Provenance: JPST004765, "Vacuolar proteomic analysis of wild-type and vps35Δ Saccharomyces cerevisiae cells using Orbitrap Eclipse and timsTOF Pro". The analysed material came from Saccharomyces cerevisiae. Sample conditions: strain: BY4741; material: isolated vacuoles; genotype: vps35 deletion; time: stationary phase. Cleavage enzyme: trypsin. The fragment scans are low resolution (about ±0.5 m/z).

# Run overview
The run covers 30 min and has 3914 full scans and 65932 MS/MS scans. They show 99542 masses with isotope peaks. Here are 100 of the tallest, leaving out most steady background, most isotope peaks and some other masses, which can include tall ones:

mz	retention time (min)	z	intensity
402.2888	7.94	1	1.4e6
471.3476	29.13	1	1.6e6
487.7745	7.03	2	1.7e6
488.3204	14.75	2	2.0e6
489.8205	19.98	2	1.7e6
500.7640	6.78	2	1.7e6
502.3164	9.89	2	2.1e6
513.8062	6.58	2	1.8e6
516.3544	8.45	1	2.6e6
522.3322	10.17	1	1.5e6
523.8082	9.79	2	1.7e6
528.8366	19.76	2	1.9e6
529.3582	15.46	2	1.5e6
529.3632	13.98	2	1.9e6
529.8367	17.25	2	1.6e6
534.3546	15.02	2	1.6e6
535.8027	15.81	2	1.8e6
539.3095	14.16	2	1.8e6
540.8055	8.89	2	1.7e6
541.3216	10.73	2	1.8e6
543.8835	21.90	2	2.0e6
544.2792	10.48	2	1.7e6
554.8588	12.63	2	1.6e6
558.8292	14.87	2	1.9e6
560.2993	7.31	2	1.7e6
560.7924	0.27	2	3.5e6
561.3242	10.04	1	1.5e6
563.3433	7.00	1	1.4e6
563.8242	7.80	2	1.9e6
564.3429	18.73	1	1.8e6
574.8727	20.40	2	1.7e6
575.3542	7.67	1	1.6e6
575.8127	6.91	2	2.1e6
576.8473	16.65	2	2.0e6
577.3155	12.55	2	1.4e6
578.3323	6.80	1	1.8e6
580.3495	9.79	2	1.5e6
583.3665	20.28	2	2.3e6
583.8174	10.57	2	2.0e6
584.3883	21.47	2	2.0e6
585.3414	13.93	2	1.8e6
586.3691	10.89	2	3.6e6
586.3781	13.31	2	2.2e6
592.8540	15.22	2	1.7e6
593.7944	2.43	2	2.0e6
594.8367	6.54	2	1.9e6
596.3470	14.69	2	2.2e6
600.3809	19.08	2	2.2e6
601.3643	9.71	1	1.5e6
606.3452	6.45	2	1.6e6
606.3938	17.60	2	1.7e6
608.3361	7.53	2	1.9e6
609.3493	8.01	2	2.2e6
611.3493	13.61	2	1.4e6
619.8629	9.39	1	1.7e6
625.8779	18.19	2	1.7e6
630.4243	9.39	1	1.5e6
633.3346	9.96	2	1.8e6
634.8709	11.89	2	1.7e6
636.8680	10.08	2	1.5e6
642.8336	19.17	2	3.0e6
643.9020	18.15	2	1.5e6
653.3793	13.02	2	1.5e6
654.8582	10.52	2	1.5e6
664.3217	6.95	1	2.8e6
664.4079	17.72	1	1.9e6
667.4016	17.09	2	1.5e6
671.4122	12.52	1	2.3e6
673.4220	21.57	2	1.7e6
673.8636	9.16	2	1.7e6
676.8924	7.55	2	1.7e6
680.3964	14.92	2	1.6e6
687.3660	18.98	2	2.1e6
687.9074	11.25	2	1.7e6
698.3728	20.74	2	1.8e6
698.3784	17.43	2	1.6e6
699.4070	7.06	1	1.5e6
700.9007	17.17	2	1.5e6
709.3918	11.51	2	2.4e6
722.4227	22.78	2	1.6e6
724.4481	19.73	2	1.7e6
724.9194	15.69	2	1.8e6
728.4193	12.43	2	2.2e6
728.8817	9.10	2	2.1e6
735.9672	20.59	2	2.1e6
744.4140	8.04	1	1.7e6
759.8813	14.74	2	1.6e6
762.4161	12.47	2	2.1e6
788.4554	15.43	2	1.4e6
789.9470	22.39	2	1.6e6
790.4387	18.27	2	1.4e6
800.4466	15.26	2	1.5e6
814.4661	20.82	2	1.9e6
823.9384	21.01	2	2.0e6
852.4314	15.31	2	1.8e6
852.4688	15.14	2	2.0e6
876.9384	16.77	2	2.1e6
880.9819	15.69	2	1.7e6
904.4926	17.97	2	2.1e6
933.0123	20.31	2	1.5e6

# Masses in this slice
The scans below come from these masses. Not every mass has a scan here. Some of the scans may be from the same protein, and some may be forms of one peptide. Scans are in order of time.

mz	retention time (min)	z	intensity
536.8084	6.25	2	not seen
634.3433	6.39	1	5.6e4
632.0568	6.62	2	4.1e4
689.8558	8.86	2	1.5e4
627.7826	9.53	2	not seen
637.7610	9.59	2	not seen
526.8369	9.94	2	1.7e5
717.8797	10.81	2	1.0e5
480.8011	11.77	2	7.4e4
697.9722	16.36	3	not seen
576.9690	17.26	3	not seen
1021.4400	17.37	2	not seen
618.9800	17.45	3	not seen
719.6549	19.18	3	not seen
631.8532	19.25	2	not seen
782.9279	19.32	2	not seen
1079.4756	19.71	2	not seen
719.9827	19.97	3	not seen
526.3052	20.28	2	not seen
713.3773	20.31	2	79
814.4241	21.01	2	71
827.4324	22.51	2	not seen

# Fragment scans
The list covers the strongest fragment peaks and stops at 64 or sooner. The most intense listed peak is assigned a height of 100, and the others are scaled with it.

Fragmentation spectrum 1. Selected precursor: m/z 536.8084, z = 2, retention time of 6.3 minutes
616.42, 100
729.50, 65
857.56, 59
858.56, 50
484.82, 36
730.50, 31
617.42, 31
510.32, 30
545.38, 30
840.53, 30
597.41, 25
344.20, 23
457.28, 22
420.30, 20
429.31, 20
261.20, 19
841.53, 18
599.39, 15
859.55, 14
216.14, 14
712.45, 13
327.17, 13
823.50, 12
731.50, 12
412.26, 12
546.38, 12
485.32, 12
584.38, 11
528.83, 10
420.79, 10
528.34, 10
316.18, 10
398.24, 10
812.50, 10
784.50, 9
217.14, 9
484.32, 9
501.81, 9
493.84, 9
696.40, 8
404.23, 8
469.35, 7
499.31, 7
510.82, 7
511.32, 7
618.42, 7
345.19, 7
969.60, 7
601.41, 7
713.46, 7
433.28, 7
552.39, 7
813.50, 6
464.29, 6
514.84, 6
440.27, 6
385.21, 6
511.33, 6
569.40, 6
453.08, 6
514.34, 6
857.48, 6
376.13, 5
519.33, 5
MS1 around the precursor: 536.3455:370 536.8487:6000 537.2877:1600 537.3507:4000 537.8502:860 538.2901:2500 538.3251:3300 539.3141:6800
Likeliest peptide: SQQLAK(+57.02)VNK (probable)
Source protein: V-type proton ATPase subunit a, vacuolar isoform (VPH1, P32563)
Explained peaks:
216.14 b2
261.20 y2
316.18 a3
327.17 b3-NH3
344.20 b3
429.31 y7++ or a4
440.27 b4-NH3
457.28 b4
510.32 b5-H2O
545.38 y4
546.38 y4 isotope
599.39 y5-NH3
616.42 y5
617.42 y5 isotope
696.40 b6-NH3
712.45 y6-NH3
713.46 b6
729.50 y6
730.50 y6 isotope
784.50 a7
812.50 b7
813.50 b7 isotope
840.53 y7-NH3
841.53 y7-NH3 isotope
857.56 y7

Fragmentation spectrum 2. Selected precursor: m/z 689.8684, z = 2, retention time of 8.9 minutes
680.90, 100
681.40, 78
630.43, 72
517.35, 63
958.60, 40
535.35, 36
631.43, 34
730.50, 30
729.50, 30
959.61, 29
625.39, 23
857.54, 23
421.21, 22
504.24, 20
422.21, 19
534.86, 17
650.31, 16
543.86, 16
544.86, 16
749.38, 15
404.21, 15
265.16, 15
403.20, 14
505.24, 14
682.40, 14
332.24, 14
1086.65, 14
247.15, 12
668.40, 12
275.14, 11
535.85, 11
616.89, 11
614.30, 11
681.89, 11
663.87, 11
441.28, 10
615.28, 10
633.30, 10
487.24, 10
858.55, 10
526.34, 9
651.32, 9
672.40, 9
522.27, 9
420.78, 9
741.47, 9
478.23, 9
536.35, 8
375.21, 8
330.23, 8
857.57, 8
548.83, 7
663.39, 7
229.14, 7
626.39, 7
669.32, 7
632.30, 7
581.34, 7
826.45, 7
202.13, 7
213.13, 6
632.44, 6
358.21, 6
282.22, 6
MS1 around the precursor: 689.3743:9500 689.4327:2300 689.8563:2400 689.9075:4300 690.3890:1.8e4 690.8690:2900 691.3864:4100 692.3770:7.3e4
Likeliest peptide: EYQTQVLK(+57.02)NAK (probable)
Source protein: Serine hydroxymethyltransferase, cytosolic (SHM2, P37291)
Explained peaks:
265.16 a2
275.14 b2-H2O
332.24 y3
403.20 b3-H2O
404.21 b3-NH3
421.21 b3
504.24 b4-H2O
517.35 y4
522.27 b4
543.86 y9++
581.34 b9++
625.39 y10++
630.43 y5
631.43 y5 isotope
633.30 b5-NH3
650.31 b5
651.32 b5 isotope
680.90 precursor-H2O++
729.50 y6
749.38 b6
857.54 y7
958.60 y8
959.61 y8 isotope
1086.65 y9

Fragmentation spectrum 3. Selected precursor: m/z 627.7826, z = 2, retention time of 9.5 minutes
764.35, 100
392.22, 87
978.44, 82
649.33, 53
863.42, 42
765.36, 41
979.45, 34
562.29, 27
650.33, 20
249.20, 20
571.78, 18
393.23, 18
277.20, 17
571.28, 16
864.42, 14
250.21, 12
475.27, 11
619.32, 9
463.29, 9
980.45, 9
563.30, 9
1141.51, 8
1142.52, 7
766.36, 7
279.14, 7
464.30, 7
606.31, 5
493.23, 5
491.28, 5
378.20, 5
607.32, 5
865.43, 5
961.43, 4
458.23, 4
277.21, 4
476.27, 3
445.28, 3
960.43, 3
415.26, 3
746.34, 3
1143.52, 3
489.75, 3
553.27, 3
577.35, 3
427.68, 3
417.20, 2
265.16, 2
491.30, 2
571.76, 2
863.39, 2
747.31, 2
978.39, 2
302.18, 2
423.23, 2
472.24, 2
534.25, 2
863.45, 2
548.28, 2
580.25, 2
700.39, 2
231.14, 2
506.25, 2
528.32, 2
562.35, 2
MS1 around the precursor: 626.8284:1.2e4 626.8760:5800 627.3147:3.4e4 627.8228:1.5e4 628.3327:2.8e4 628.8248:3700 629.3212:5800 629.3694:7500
Likeliest peptide: LYDVDSSNEGR (secure)
Source protein: V-type proton ATPase subunit a, vacuolar isoform (VPH1, P32563)
Explained peaks:
249.20 a2
277.20 b2
392.22 b3
393.23 b3 isotope
458.23 y4-NH3
463.29 a4
475.27 y4
476.27 y4 isotope
489.75 y9++
491.28 b4
562.29 y5
571.28 y10++
606.31 b5
649.33 y6
650.33 y6 isotope
746.34 y7-H2O
764.35 y7
765.36 y7 isotope
863.42 y8
960.43 y9-H2O
961.43 y9-NH3
978.44 y9
979.45 y9 isotope
1141.51 y10
1142.52 y10 isotope

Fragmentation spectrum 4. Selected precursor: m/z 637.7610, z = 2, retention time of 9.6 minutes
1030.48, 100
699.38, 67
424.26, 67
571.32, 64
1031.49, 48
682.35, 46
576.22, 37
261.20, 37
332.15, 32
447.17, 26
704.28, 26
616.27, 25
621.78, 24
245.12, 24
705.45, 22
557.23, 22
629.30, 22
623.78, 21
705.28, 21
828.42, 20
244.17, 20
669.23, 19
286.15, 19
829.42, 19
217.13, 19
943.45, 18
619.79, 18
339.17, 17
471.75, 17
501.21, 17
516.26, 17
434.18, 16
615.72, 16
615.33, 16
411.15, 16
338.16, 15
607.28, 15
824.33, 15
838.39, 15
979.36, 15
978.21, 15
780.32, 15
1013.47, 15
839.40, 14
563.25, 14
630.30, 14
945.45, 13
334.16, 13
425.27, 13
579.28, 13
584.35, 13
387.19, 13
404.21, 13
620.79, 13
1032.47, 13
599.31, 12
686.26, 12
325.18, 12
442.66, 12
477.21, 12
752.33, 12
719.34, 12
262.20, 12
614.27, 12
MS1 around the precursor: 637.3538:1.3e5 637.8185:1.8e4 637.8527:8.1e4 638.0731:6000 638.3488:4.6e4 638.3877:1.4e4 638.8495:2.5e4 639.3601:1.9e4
Likeliest peptide: DESDEQFYNK (secure)
Source protein: Protein SCD6 (SCD6, P45978)
Explained peaks:
217.13 a2
244.17 y2-NH3
245.12 b2
261.20 y2
332.15 b3
424.26 y3
425.27 y3 isotope
447.17 b4
571.32 y4
576.22 b5
682.35 y5-NH3
686.26 b6-H2O
699.38 y5
704.28 b6
828.42 y6
943.45 y7
1013.47 y8-NH3
1030.48 y8
1031.49 y8 isotope

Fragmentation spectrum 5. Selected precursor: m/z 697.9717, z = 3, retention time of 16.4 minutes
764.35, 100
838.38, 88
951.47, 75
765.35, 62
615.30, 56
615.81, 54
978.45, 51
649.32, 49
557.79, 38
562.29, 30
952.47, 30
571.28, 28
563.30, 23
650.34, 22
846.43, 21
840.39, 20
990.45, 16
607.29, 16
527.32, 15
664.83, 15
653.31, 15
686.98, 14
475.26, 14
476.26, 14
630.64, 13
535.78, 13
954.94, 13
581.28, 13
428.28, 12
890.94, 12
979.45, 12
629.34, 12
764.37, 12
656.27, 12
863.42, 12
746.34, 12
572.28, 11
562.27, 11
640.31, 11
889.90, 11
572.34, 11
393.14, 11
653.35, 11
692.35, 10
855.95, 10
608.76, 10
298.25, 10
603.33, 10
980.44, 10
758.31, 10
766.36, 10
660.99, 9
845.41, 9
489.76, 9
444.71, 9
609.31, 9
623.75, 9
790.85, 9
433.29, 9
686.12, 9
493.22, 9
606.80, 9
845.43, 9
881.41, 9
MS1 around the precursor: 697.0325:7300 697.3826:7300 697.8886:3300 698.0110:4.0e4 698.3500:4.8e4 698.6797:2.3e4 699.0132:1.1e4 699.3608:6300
Compared with scan 3, the neutral mass is about 837.34 Da heavier. Shared peaks include that scan's y4, y5, y6, y7, y8, y9, y9++ and y10++.
Likeliest peptide: IAESLDANLYDVDSSNEGR and an aluminium ion in place of three protons (+23.958 Da), position not fixed by the fragments (probable)
Source protein: V-type proton ATPase subunit a, vacuolar isoform (VPH1, P32563)
Explained peaks:
475.26 y4
476.26 b9++
489.76 y9++
557.79 b10++
562.29 y5
571.28 y10++
615.30 b11++
649.32 y6
650.34 y6 isotope
653.31 b6
664.83 b12++
692.35 precursor-H2O+++
746.34 y7-H2O
764.35 y7
838.38 b8
845.41 y8-H2O
846.43 y15++ or y8-NH3
863.42 y8
889.90 y16++
951.47 b9
952.47 b9 isotope
978.45 y9
979.45 y9 isotope

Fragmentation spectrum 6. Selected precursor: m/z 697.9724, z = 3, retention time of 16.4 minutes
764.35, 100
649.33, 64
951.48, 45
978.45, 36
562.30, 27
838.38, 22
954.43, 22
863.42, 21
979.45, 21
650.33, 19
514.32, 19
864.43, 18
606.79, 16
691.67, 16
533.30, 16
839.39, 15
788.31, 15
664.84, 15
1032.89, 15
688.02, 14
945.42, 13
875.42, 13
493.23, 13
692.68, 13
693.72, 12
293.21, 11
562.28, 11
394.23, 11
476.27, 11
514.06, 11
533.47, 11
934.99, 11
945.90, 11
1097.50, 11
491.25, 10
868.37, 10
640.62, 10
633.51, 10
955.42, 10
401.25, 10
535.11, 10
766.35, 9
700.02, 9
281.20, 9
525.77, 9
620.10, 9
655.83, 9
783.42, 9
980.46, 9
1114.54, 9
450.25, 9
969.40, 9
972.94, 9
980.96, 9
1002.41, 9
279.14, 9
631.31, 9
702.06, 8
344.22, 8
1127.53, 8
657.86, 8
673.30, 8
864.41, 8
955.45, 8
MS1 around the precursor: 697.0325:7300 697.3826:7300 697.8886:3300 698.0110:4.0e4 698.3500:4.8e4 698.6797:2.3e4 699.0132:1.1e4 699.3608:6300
The same precursor as scan 5 and at about the same time. The peaks in common include that scan's b9, b9++, b12++, y5, y6, y7, y8 and y9.
Likeliest peptide: IAESLDANLYDVDSSNEGR with an aluminium ion in place of three protons (+23.958 Da) (unlocalised) (probable)
Source protein: V-type proton ATPase subunit a, vacuolar isoform (VPH1, P32563)
Explained peaks:
344.22 y3-NH3
401.25 b4
476.27 b9++
514.32 b5
562.30 y5
631.31 y6-H2O
649.33 y6
650.33 y6 isotope
664.84 b12++
764.35 y7
838.38 b8
839.39 b8 isotope
863.42 y8
864.41 y8 isotope
951.48 b9
954.43 y17++
978.45 y9
979.45 y9 isotope
1114.54 b10

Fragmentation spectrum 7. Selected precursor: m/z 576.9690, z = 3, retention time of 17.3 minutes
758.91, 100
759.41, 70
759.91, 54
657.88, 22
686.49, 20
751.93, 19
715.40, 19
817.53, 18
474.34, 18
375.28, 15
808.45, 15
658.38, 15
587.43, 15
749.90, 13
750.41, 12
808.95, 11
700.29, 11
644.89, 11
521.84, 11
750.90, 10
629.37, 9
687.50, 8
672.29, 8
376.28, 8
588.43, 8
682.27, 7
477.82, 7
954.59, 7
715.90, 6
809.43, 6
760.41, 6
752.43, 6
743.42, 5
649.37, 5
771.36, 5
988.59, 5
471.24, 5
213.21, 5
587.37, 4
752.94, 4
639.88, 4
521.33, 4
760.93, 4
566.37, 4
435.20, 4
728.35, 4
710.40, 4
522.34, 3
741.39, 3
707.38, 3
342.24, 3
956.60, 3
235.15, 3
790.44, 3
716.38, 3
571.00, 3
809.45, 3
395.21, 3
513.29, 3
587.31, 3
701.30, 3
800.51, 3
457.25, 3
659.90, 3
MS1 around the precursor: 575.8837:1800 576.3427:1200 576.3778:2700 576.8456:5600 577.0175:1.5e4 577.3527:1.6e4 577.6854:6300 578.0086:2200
Likeliest peptide: LVSDGTDSHMVLVSLR (secure)
Source protein: Serine hydroxymethyltransferase, cytosolic (SHM2, P37291) (or a close relative)
Explained peaks:
213.21 b2
375.28 y3
474.34 y4
477.82 y8++
521.33 y9++
587.43 y5
588.43 y5 isotope
629.37 y11++
657.88 y12++
686.49 y6
687.50 y6 isotope
715.40 y13++
749.90 y14-H2O++
758.91 y14++
800.51 y7-NH3
808.45 y15++
817.53 y7
954.59 y8

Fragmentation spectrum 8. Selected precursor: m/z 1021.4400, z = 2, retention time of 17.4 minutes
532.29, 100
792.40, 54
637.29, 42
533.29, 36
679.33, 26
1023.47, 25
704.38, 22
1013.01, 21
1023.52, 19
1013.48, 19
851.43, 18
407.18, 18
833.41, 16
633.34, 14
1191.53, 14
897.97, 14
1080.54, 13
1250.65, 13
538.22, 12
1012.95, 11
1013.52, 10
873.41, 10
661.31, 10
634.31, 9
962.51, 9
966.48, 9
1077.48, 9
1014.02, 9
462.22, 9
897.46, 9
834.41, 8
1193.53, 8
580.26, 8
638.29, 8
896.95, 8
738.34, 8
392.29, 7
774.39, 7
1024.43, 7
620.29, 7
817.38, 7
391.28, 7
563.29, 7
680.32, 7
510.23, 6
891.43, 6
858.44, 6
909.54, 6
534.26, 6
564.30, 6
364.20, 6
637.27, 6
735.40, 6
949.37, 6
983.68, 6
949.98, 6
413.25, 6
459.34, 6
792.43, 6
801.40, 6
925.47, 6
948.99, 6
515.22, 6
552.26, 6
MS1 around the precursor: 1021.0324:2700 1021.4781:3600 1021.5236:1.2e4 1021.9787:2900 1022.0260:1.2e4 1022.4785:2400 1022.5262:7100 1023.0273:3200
Likeliest peptide: MMGSMVTLNEDEATPEMR (secure)
Source protein: Calcium-binding protein NCS-1 (FRQ1, Q06389)
Explained peaks:
407.18 b4
510.23 a5
515.22 y4-NH3
532.29 y4
533.29 y4 isotope
538.22 b5
620.29 b6-NH3
633.34 y5
637.29 b6
638.29 b6 isotope
704.38 y6
738.34 b7
833.41 y7 or b8-H2O
851.43 b8
1077.48 y9
1191.53 y10 or b11-H2O

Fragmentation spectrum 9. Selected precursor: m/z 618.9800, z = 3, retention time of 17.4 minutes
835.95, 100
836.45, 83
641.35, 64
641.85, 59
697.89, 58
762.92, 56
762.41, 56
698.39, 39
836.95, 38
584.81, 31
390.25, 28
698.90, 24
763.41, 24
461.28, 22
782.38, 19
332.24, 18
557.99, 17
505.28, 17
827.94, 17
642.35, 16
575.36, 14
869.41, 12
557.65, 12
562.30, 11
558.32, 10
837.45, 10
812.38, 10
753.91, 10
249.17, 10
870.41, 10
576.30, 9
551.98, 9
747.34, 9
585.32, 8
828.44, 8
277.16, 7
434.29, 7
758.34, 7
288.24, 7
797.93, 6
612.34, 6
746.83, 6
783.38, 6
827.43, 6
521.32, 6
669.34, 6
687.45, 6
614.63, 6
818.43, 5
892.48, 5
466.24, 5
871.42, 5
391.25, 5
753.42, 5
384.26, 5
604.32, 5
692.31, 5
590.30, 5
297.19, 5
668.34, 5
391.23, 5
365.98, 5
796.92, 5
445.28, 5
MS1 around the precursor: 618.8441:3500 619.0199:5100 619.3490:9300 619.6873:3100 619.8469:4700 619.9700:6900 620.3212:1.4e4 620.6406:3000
Likeliest peptide: AIFEILNK(+57.02)SNYDTNR (favoured)
Source protein: V-type proton ATPase subunit a, vacuolar isoform (VPH1, P32563), if the peptide is right
Explained peaks:
332.24 b3
390.25 y3
391.23 y3 isotope
461.28 b4
505.28 y4
557.99 y13+++
584.81 y9++
641.35 y10++
668.34 y5
687.45 b6
697.89 y11++
762.41 y12++
782.38 y6
783.38 y6 isotope
835.95 y13++
869.41 y7
892.48 y14++

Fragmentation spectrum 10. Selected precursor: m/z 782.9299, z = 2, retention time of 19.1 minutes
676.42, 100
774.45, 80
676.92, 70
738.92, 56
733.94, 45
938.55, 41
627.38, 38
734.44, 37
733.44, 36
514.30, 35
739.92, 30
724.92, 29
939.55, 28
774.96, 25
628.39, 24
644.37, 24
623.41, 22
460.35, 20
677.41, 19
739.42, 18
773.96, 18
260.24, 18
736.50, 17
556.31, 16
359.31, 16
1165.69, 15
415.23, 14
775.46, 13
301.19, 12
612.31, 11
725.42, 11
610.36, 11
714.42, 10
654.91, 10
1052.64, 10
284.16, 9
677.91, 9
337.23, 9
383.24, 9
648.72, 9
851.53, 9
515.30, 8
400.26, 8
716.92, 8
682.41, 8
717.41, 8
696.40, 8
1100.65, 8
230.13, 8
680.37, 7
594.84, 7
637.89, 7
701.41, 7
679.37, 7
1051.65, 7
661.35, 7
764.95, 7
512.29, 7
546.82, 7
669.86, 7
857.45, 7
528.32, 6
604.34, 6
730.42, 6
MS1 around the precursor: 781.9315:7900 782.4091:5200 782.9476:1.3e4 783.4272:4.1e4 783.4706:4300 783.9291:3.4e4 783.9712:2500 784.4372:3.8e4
Likeliest peptide: VNK(+58.01)NLSDLYTVLK (favoured)
Source protein: V-type proton ATPase subunit a, vacuolar isoform (VPH1, P32563), if the peptide is right
Explained peaks:
260.24 y2
359.31 y3
383.24 b3-NH3
400.26 b3
415.23 b7++
460.35 y4
514.30 b4
515.30 b4 isotope
610.36 b5-NH3
623.41 y5
627.38 b5
676.42 y11++
696.40 b6-H2O
714.42 b6
733.44 y12++
736.50 y6
773.96 precursor-H2O++
851.53 y7
938.55 y8
939.55 y8 isotope
1051.65 y9
1165.69 y10

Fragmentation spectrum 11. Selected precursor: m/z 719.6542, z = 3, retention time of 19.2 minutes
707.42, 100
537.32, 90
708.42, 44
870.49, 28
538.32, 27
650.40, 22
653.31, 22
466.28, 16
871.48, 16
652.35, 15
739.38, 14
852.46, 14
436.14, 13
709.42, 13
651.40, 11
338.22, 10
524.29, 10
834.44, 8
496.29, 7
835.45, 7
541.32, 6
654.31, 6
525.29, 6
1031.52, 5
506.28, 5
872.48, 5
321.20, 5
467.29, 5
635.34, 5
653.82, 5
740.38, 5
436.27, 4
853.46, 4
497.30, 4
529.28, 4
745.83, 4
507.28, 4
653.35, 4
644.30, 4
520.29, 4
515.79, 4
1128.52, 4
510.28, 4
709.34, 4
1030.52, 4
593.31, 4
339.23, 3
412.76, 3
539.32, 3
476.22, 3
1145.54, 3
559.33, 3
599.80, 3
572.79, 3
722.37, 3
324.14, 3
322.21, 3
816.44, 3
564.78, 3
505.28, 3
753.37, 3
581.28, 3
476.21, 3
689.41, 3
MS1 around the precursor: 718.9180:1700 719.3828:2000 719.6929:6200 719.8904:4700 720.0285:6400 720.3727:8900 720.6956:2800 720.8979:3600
Likeliest peptide: FTAGFQSIC(+57.02)DC(+57.02)YGIAQYR (secure)
Source protein: V-type proton ATPase subunit a, vacuolar isoform (VPH1, P32563)
Explained peaks:
321.20 y2-NH3
338.22 y2
466.28 y3
467.29 y3 isotope
506.28 b5-H2O
515.79 y8++
520.29 y4-NH3
524.29 b5
537.32 y4
538.32 y4 isotope
650.40 y5
651.40 y5 isotope
652.35 b6
653.31 y10++
689.41 y6-H2O
707.42 y6
708.42 y6 isotope
722.37 b7-NH3
739.38 b7
740.38 b7 isotope
753.37 y12++
834.44 b8-H2O
852.46 b8
870.49 y7
871.48 y7 isotope
1030.52 y8
1128.52 y9-NH3
1145.54 y9

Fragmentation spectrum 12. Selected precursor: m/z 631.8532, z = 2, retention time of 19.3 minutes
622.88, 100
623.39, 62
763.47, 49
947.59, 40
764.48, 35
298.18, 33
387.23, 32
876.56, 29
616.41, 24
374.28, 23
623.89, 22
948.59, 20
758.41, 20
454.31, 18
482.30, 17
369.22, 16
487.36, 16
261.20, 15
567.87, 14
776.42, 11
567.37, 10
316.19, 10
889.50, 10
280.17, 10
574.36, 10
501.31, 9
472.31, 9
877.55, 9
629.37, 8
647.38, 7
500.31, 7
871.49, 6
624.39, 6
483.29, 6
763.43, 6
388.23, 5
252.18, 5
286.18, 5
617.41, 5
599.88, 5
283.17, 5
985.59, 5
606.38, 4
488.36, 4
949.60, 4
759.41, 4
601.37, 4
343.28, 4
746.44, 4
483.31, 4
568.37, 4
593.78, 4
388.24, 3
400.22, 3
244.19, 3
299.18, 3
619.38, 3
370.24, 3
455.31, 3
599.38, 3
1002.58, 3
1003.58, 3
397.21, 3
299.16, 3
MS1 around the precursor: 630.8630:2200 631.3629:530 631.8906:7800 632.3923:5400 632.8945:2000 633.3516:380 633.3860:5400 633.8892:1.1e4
Likeliest peptide: EK(+58.01)AIFEILNK (favoured)
Source protein: V-type proton ATPase subunit a, vacuolar isoform (VPH1, P32563), if the peptide is right
Explained peaks:
244.19 y2-NH3
261.20 y2
298.18 b2-H2O
316.19 b2
369.22 b3-H2O
374.28 y3
387.23 b3
388.23 b3 isotope
472.31 a4
482.30 b4-H2O
487.36 y4
488.36 y4 isotope
500.31 b4
567.37 y9++
599.38 y5-NH3
616.41 y5
617.41 y5 isotope
619.38 a5
622.88 precursor-H2O++
629.37 b5-H2O
647.38 b5
746.44 y6-NH3
758.41 b6-H2O
763.47 y6
776.42 b6
871.49 b7-H2O
876.56 y7
877.55 y7 isotope
889.50 b7
947.59 y8
948.59 y8 isotope
985.59 b8-NH3
1002.58 b8

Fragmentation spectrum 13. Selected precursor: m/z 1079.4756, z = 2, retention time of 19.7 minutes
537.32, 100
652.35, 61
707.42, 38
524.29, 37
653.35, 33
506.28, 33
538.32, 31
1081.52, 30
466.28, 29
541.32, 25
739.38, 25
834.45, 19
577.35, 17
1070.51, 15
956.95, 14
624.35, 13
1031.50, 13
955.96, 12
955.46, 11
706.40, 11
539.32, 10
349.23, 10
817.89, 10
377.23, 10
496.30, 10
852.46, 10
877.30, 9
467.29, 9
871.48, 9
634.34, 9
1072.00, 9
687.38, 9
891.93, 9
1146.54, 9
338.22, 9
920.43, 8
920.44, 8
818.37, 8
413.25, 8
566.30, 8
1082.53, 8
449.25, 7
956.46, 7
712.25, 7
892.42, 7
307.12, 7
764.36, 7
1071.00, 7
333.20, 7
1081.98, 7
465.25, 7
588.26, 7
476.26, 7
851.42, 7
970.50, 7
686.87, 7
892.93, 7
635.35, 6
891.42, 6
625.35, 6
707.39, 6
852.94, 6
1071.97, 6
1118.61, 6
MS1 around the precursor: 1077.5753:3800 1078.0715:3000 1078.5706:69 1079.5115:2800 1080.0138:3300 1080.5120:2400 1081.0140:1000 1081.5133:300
Compared with scan 11, this peptide measures about 1.00 Da heavier. The peaks in common include that scan's b5, b6, b7, b8 and y2.
Likeliest peptide: FTAGFQSIC(+57.02)DC(+57.02)YGIAQ(+0.98)YR (favoured)
Source protein: V-type proton ATPase subunit a, vacuolar isoform (VPH1, P32563), if the peptide is right
Explained peaks:
338.22 y2
349.23 a4
377.23 b4
449.25 y3-H2O
467.29 y3
496.30 a5
506.28 b5-H2O
524.29 b5
538.32 y4
539.32 y4 isotope
624.35 a6
634.34 b6-H2O or y5-NH3
652.35 b6
653.35 b6 isotope
739.38 b7
817.89 y13++
834.45 b8-H2O
852.46 b8
871.48 y7
891.42 y14++
955.46 y16++
1031.50 y8
1070.51 precursor-H2O++
1146.54 y9

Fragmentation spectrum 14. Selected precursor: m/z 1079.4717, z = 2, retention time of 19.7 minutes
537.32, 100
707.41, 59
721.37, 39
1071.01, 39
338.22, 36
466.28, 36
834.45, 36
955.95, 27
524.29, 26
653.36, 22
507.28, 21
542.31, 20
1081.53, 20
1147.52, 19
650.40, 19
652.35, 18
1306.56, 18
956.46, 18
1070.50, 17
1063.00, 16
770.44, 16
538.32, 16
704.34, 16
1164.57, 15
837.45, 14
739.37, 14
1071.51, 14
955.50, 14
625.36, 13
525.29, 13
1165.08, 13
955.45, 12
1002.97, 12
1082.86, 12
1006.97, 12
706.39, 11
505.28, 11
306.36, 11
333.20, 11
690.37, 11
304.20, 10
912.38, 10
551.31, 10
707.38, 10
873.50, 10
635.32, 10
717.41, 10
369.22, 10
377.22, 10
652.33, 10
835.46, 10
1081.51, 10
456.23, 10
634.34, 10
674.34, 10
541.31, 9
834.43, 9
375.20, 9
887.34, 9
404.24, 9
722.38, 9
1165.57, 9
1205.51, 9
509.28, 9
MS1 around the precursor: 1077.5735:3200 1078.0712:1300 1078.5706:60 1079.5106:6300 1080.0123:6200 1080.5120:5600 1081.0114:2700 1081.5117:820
Likeliest peptide: no confident match

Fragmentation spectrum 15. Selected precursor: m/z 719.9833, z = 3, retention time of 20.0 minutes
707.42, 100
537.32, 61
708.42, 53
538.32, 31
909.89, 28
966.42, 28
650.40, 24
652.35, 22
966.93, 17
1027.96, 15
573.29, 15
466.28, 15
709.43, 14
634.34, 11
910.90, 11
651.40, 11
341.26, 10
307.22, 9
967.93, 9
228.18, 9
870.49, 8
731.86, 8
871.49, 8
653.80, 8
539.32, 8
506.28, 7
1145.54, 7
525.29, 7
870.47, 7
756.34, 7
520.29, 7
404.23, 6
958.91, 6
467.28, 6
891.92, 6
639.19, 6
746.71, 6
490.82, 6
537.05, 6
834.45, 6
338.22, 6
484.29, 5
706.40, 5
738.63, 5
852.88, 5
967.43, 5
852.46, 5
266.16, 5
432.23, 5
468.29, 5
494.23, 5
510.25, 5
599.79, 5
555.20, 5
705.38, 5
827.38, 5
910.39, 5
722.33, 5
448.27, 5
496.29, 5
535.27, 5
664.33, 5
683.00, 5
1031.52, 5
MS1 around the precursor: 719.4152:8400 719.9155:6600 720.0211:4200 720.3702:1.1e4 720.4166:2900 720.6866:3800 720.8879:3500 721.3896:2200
Likeliest peptide: FTAGFQSIC(+57.02)DC(+57.02)YGIAQYR picked at isotope +1 (uncertain); else FTAGFQSIC(+57.02)DC(+57.02)YGIAQ(+0.98)YR (outside chance); else FTAGFQ(+0.98)SIC(+57.02)DC(+57.02)YGIAQYR (outside chance)
Source protein: V-type proton ATPase subunit a, vacuolar isoform (VPH1, P32563), if the peptide is right
Explained peaks (first sequence):
338.22 y2
448.27 y3-H2O
466.28 y3
467.28 y3 isotope
496.29 a5
506.28 b5-H2O
520.29 y4-NH3
537.32 y4
573.29 y9++
634.34 b6-H2O
650.40 y5
651.40 y5 isotope
652.35 b6
707.42 y6
708.42 y6 isotope
722.33 b7-NH3
834.45 b8-H2O
870.49 y7
1145.54 y9

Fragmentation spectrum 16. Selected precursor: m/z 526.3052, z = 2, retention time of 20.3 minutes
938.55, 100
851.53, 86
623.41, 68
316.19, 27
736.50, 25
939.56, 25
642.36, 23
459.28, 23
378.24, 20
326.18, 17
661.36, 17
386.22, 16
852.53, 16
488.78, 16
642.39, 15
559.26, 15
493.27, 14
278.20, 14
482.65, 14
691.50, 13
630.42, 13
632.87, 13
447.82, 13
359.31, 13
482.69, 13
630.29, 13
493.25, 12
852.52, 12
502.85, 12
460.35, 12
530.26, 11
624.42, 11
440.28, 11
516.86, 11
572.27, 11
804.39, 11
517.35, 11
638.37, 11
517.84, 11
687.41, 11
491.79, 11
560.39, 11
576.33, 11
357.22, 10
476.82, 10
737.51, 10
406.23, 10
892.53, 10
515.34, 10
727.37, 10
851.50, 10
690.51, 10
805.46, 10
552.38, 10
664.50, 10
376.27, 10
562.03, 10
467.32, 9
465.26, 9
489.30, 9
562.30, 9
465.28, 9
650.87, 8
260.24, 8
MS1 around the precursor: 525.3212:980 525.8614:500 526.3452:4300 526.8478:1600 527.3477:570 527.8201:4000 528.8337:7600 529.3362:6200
Likeliest peptide: LSDLYTVLK (secure)
Source protein: V-type proton ATPase subunit a, vacuolar isoform (VPH1, P32563)
Explained peaks:
260.24 y2
316.19 b3
359.31 y3
460.35 y4
517.35 precursor-H2O++
623.41 y5
624.42 y5 isotope
736.50 y6
737.51 y6 isotope
851.53 y7
852.52 y7 isotope
938.55 y8
939.56 y8 isotope

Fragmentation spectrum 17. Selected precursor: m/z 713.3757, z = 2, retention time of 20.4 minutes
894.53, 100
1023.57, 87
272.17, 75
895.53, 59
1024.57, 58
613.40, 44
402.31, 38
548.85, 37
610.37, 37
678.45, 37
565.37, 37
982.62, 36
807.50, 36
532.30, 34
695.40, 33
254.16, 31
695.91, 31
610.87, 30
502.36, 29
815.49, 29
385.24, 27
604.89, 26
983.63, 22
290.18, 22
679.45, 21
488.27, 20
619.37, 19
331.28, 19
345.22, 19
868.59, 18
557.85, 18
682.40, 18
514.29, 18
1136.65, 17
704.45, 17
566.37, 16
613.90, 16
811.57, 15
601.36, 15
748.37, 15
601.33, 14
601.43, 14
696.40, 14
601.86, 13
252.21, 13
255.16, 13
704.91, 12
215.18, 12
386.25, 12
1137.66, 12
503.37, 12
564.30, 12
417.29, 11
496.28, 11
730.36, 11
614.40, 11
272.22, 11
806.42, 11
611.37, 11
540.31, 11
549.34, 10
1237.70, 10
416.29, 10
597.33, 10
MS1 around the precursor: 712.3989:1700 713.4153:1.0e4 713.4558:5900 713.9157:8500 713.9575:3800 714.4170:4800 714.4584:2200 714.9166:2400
Likeliest peptide: STTLESELYAIAK (secure)
Source protein: V-type proton ATPase subunit a, vacuolar isoform (VPH1, P32563)
Explained peaks:
272.17 b3-H2O
290.18 b3
331.28 y3
385.24 b4-H2O or y4-NH3
402.31 y4
514.29 b5-H2O
532.30 b5
565.37 y5
566.37 y5 isotope
601.36 b6-H2O
619.37 b6
678.45 y6
679.45 y6 isotope
704.45 precursor-H2O++
730.36 b7-H2O
748.37 b7
807.50 y7
894.53 y8
895.53 y8 isotope
1023.57 y9
1136.65 y10
1137.66 y10 isotope
1237.70 y11

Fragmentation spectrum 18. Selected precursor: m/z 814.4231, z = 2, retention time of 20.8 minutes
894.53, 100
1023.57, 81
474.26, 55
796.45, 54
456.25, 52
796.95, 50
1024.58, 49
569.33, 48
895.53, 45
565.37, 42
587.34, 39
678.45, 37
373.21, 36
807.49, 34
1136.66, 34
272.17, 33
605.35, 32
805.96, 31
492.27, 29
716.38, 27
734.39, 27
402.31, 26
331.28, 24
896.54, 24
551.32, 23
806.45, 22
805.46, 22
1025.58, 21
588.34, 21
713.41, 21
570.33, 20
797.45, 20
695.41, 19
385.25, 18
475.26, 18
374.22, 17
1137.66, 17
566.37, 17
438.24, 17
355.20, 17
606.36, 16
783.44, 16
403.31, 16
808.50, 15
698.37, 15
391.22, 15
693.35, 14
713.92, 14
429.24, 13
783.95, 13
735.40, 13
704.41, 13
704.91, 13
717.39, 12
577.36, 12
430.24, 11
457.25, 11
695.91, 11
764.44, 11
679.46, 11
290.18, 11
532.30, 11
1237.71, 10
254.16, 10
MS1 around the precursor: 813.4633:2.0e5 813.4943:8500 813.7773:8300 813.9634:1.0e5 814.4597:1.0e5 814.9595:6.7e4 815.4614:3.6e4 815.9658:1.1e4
Compared with scan 17, this peptide measures about 202.09 Da heavier. Recurring here: that scan's y4, y5, y6, y7, y8, y9, y10 and y11. Shifted by that mass: scan 17's b3 to 492.27 (b5 here), b5 to 734.39 (b7 here).
Likeliest peptide: TTSTTLESELYAIAK (secure)
Source protein: V-type proton ATPase subunit a, vacuolar isoform (VPH1, P32563)
Explained peaks:
272.17 b3-H2O
290.18 b3
331.28 y3
373.21 b4-H2O
385.25 y4-NH3
391.22 b4
402.31 y4
474.26 b5-H2O
475.26 b5-H2O isotope
492.27 b5
565.37 y5
566.37 y5 isotope
577.36 a6
587.34 b6-H2O
605.35 b6
606.36 b6 isotope
678.45 y6
679.46 y6 isotope
713.41 y13++
716.38 b7-H2O
717.39 b7-H2O isotope
734.39 b7
735.40 b7 isotope
805.46 precursor-H2O++
807.49 y7
808.50 y7 isotope
894.53 y8
895.53 y8 isotope
1023.57 y9
1024.58 y9 isotope
1136.66 y10
1137.66 y10 isotope
1237.71 y11

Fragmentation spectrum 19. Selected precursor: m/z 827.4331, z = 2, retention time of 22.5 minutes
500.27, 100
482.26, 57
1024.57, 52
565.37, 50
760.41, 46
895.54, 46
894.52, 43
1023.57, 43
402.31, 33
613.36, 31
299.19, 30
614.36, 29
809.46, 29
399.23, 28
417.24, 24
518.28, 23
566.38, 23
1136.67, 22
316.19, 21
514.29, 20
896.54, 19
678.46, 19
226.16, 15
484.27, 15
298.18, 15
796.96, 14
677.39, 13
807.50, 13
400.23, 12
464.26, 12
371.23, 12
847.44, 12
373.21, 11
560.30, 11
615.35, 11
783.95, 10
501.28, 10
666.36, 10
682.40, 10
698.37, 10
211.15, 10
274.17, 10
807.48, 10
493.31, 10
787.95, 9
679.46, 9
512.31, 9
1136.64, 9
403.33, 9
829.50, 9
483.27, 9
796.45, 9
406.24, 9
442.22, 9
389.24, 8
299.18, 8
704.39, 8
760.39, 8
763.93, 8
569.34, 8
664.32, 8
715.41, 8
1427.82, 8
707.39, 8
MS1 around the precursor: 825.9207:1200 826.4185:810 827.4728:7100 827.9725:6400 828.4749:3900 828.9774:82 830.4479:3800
Against scan 18, the neutral mass is about 26.02 Da heavier. Recurring here: that scan's y4, y5, y6, y7, y8, y9 and y10. Shifted by that mass: scan 18's b3 to 316.19, b4 to 417.24, b5 to 518.28, b7 to 760.41.
Likeliest peptide: (+26.02)-TTSTTLESELYAIAK (probable)
Source protein: V-type proton ATPase subunit a, vacuolar isoform (VPH1, P32563)
Explained peaks:
211.15 b2-H2O
298.18 b3-H2O
316.19 b3
389.24 a4
399.23 b4-H2O
402.31 y4
403.33 y4 isotope
417.24 b4
500.27 b5-H2O
501.28 b5-H2O isotope
512.31 y9++
518.28 b5
565.37 y5
566.38 y5 isotope
613.36 b6-H2O
678.46 y6
679.46 y6 isotope
760.41 b7
763.93 y14++
807.50 y7
829.50 b8-H2O
847.44 b8
894.52 y8
1023.57 y9
1136.67 y10

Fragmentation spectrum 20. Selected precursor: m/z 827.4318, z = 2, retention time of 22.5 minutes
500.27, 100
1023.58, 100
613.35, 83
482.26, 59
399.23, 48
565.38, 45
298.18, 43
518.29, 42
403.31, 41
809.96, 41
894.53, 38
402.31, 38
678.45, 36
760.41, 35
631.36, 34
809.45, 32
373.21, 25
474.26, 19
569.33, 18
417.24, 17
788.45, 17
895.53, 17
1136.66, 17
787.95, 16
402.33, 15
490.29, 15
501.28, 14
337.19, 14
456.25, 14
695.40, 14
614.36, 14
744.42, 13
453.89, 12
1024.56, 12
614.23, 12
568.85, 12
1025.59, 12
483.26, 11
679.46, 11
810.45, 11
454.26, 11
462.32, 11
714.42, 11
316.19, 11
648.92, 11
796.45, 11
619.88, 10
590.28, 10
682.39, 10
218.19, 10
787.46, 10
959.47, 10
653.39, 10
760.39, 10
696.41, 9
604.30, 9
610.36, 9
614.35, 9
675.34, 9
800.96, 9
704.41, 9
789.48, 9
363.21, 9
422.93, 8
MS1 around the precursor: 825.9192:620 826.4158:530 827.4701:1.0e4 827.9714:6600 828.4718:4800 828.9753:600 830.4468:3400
Same precursor as scan 19 and at about the same time. The peaks in common include that scan's b5, b7, y4, y5, y6, y8, y9 and y10.
Likeliest peptide: (+26.02)-TTSTTLESELYAIAK (probable)
Source protein: V-type proton ATPase subunit a, vacuolar isoform (VPH1, P32563)
Explained peaks:
218.19 y2
298.18 b3-H2O
316.19 b3
399.23 b4-H2O
402.31 y4
417.24 b4
490.29 a5
500.27 b5-H2O
501.28 b5-H2O isotope
518.29 b5
565.38 y5
568.85 y10++
613.35 b6-H2O
614.23 b6-H2O isotope
631.36 b6
678.45 y6
679.46 y6 isotope
760.41 b7
894.53 y8
895.53 y8 isotope
1023.58 y9
1024.56 y9 isotope
1136.66 y10

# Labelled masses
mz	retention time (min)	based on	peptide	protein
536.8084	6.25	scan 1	SQQLAK(+57.02)VNK	VPH1
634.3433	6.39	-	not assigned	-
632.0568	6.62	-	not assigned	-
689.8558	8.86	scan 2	EYQTQVLK(+57.02)NAK	SHM2
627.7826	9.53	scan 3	LYDVDSSNEGR	VPH1
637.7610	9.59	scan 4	DESDEQFYNK	SCD6
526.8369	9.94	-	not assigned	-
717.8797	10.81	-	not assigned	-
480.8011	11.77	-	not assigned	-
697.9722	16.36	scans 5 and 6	IAESLDANLYDVDSSNEGR + an aluminium ion in place of three protons (+23.958 Da) (site open)	VPH1
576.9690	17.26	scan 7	LVSDGTDSHMVLVSLR	SHM2 (or a close relative)
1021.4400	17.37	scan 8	MMGSMVTLNEDEATPEMR	FRQ1
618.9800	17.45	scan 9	AIFEILNK(+57.02)SNYDTNR (uncertain)	VPH1, if the peptide is right
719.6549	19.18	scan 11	FTAGFQSIC(+57.02)DC(+57.02)YGIAQYR	VPH1
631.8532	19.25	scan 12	EK(+58.01)AIFEILNK (uncertain)	VPH1, if the peptide is right
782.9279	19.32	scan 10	VNK(+58.01)NLSDLYTVLK (uncertain)	VPH1, if the peptide is right
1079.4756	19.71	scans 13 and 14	FTAGFQSIC(+57.02)DC(+57.02)YGIAQ(+0.98)YR (uncertain)	VPH1, if the peptide is right
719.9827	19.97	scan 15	FTAGFQSIC(+57.02)DC(+57.02)YGIAQYR picked at isotope +1 (uncertain)	VPH1, if the peptide is right
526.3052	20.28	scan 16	LSDLYTVLK	VPH1
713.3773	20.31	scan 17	STTLESELYAIAK	VPH1
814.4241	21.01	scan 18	TTSTTLESELYAIAK	VPH1
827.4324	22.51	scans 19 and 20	(+26.02)-TTSTTLESELYAIAK	VPH1

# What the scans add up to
- Scans 1, 3, 5, 6, 11, 16, 17, 18, 19 and 20: 7 peptides of V-type proton ATPase subunit a, vacuolar isoform (VPH1, P32563). These scans cover residues 252-279, 281-304 and 386-403 of its 840 residues. Scans 9, 10, 12, 13 and 15 may belong here too.
- Scans 2 and 7: 2 peptides of Serine hydroxymethyltransferase, cytosolic (SHM2, P37291). These scans cover residues 317-327 and 340-355 of its 469 residues. 1 of the peptides could also come from a close relative.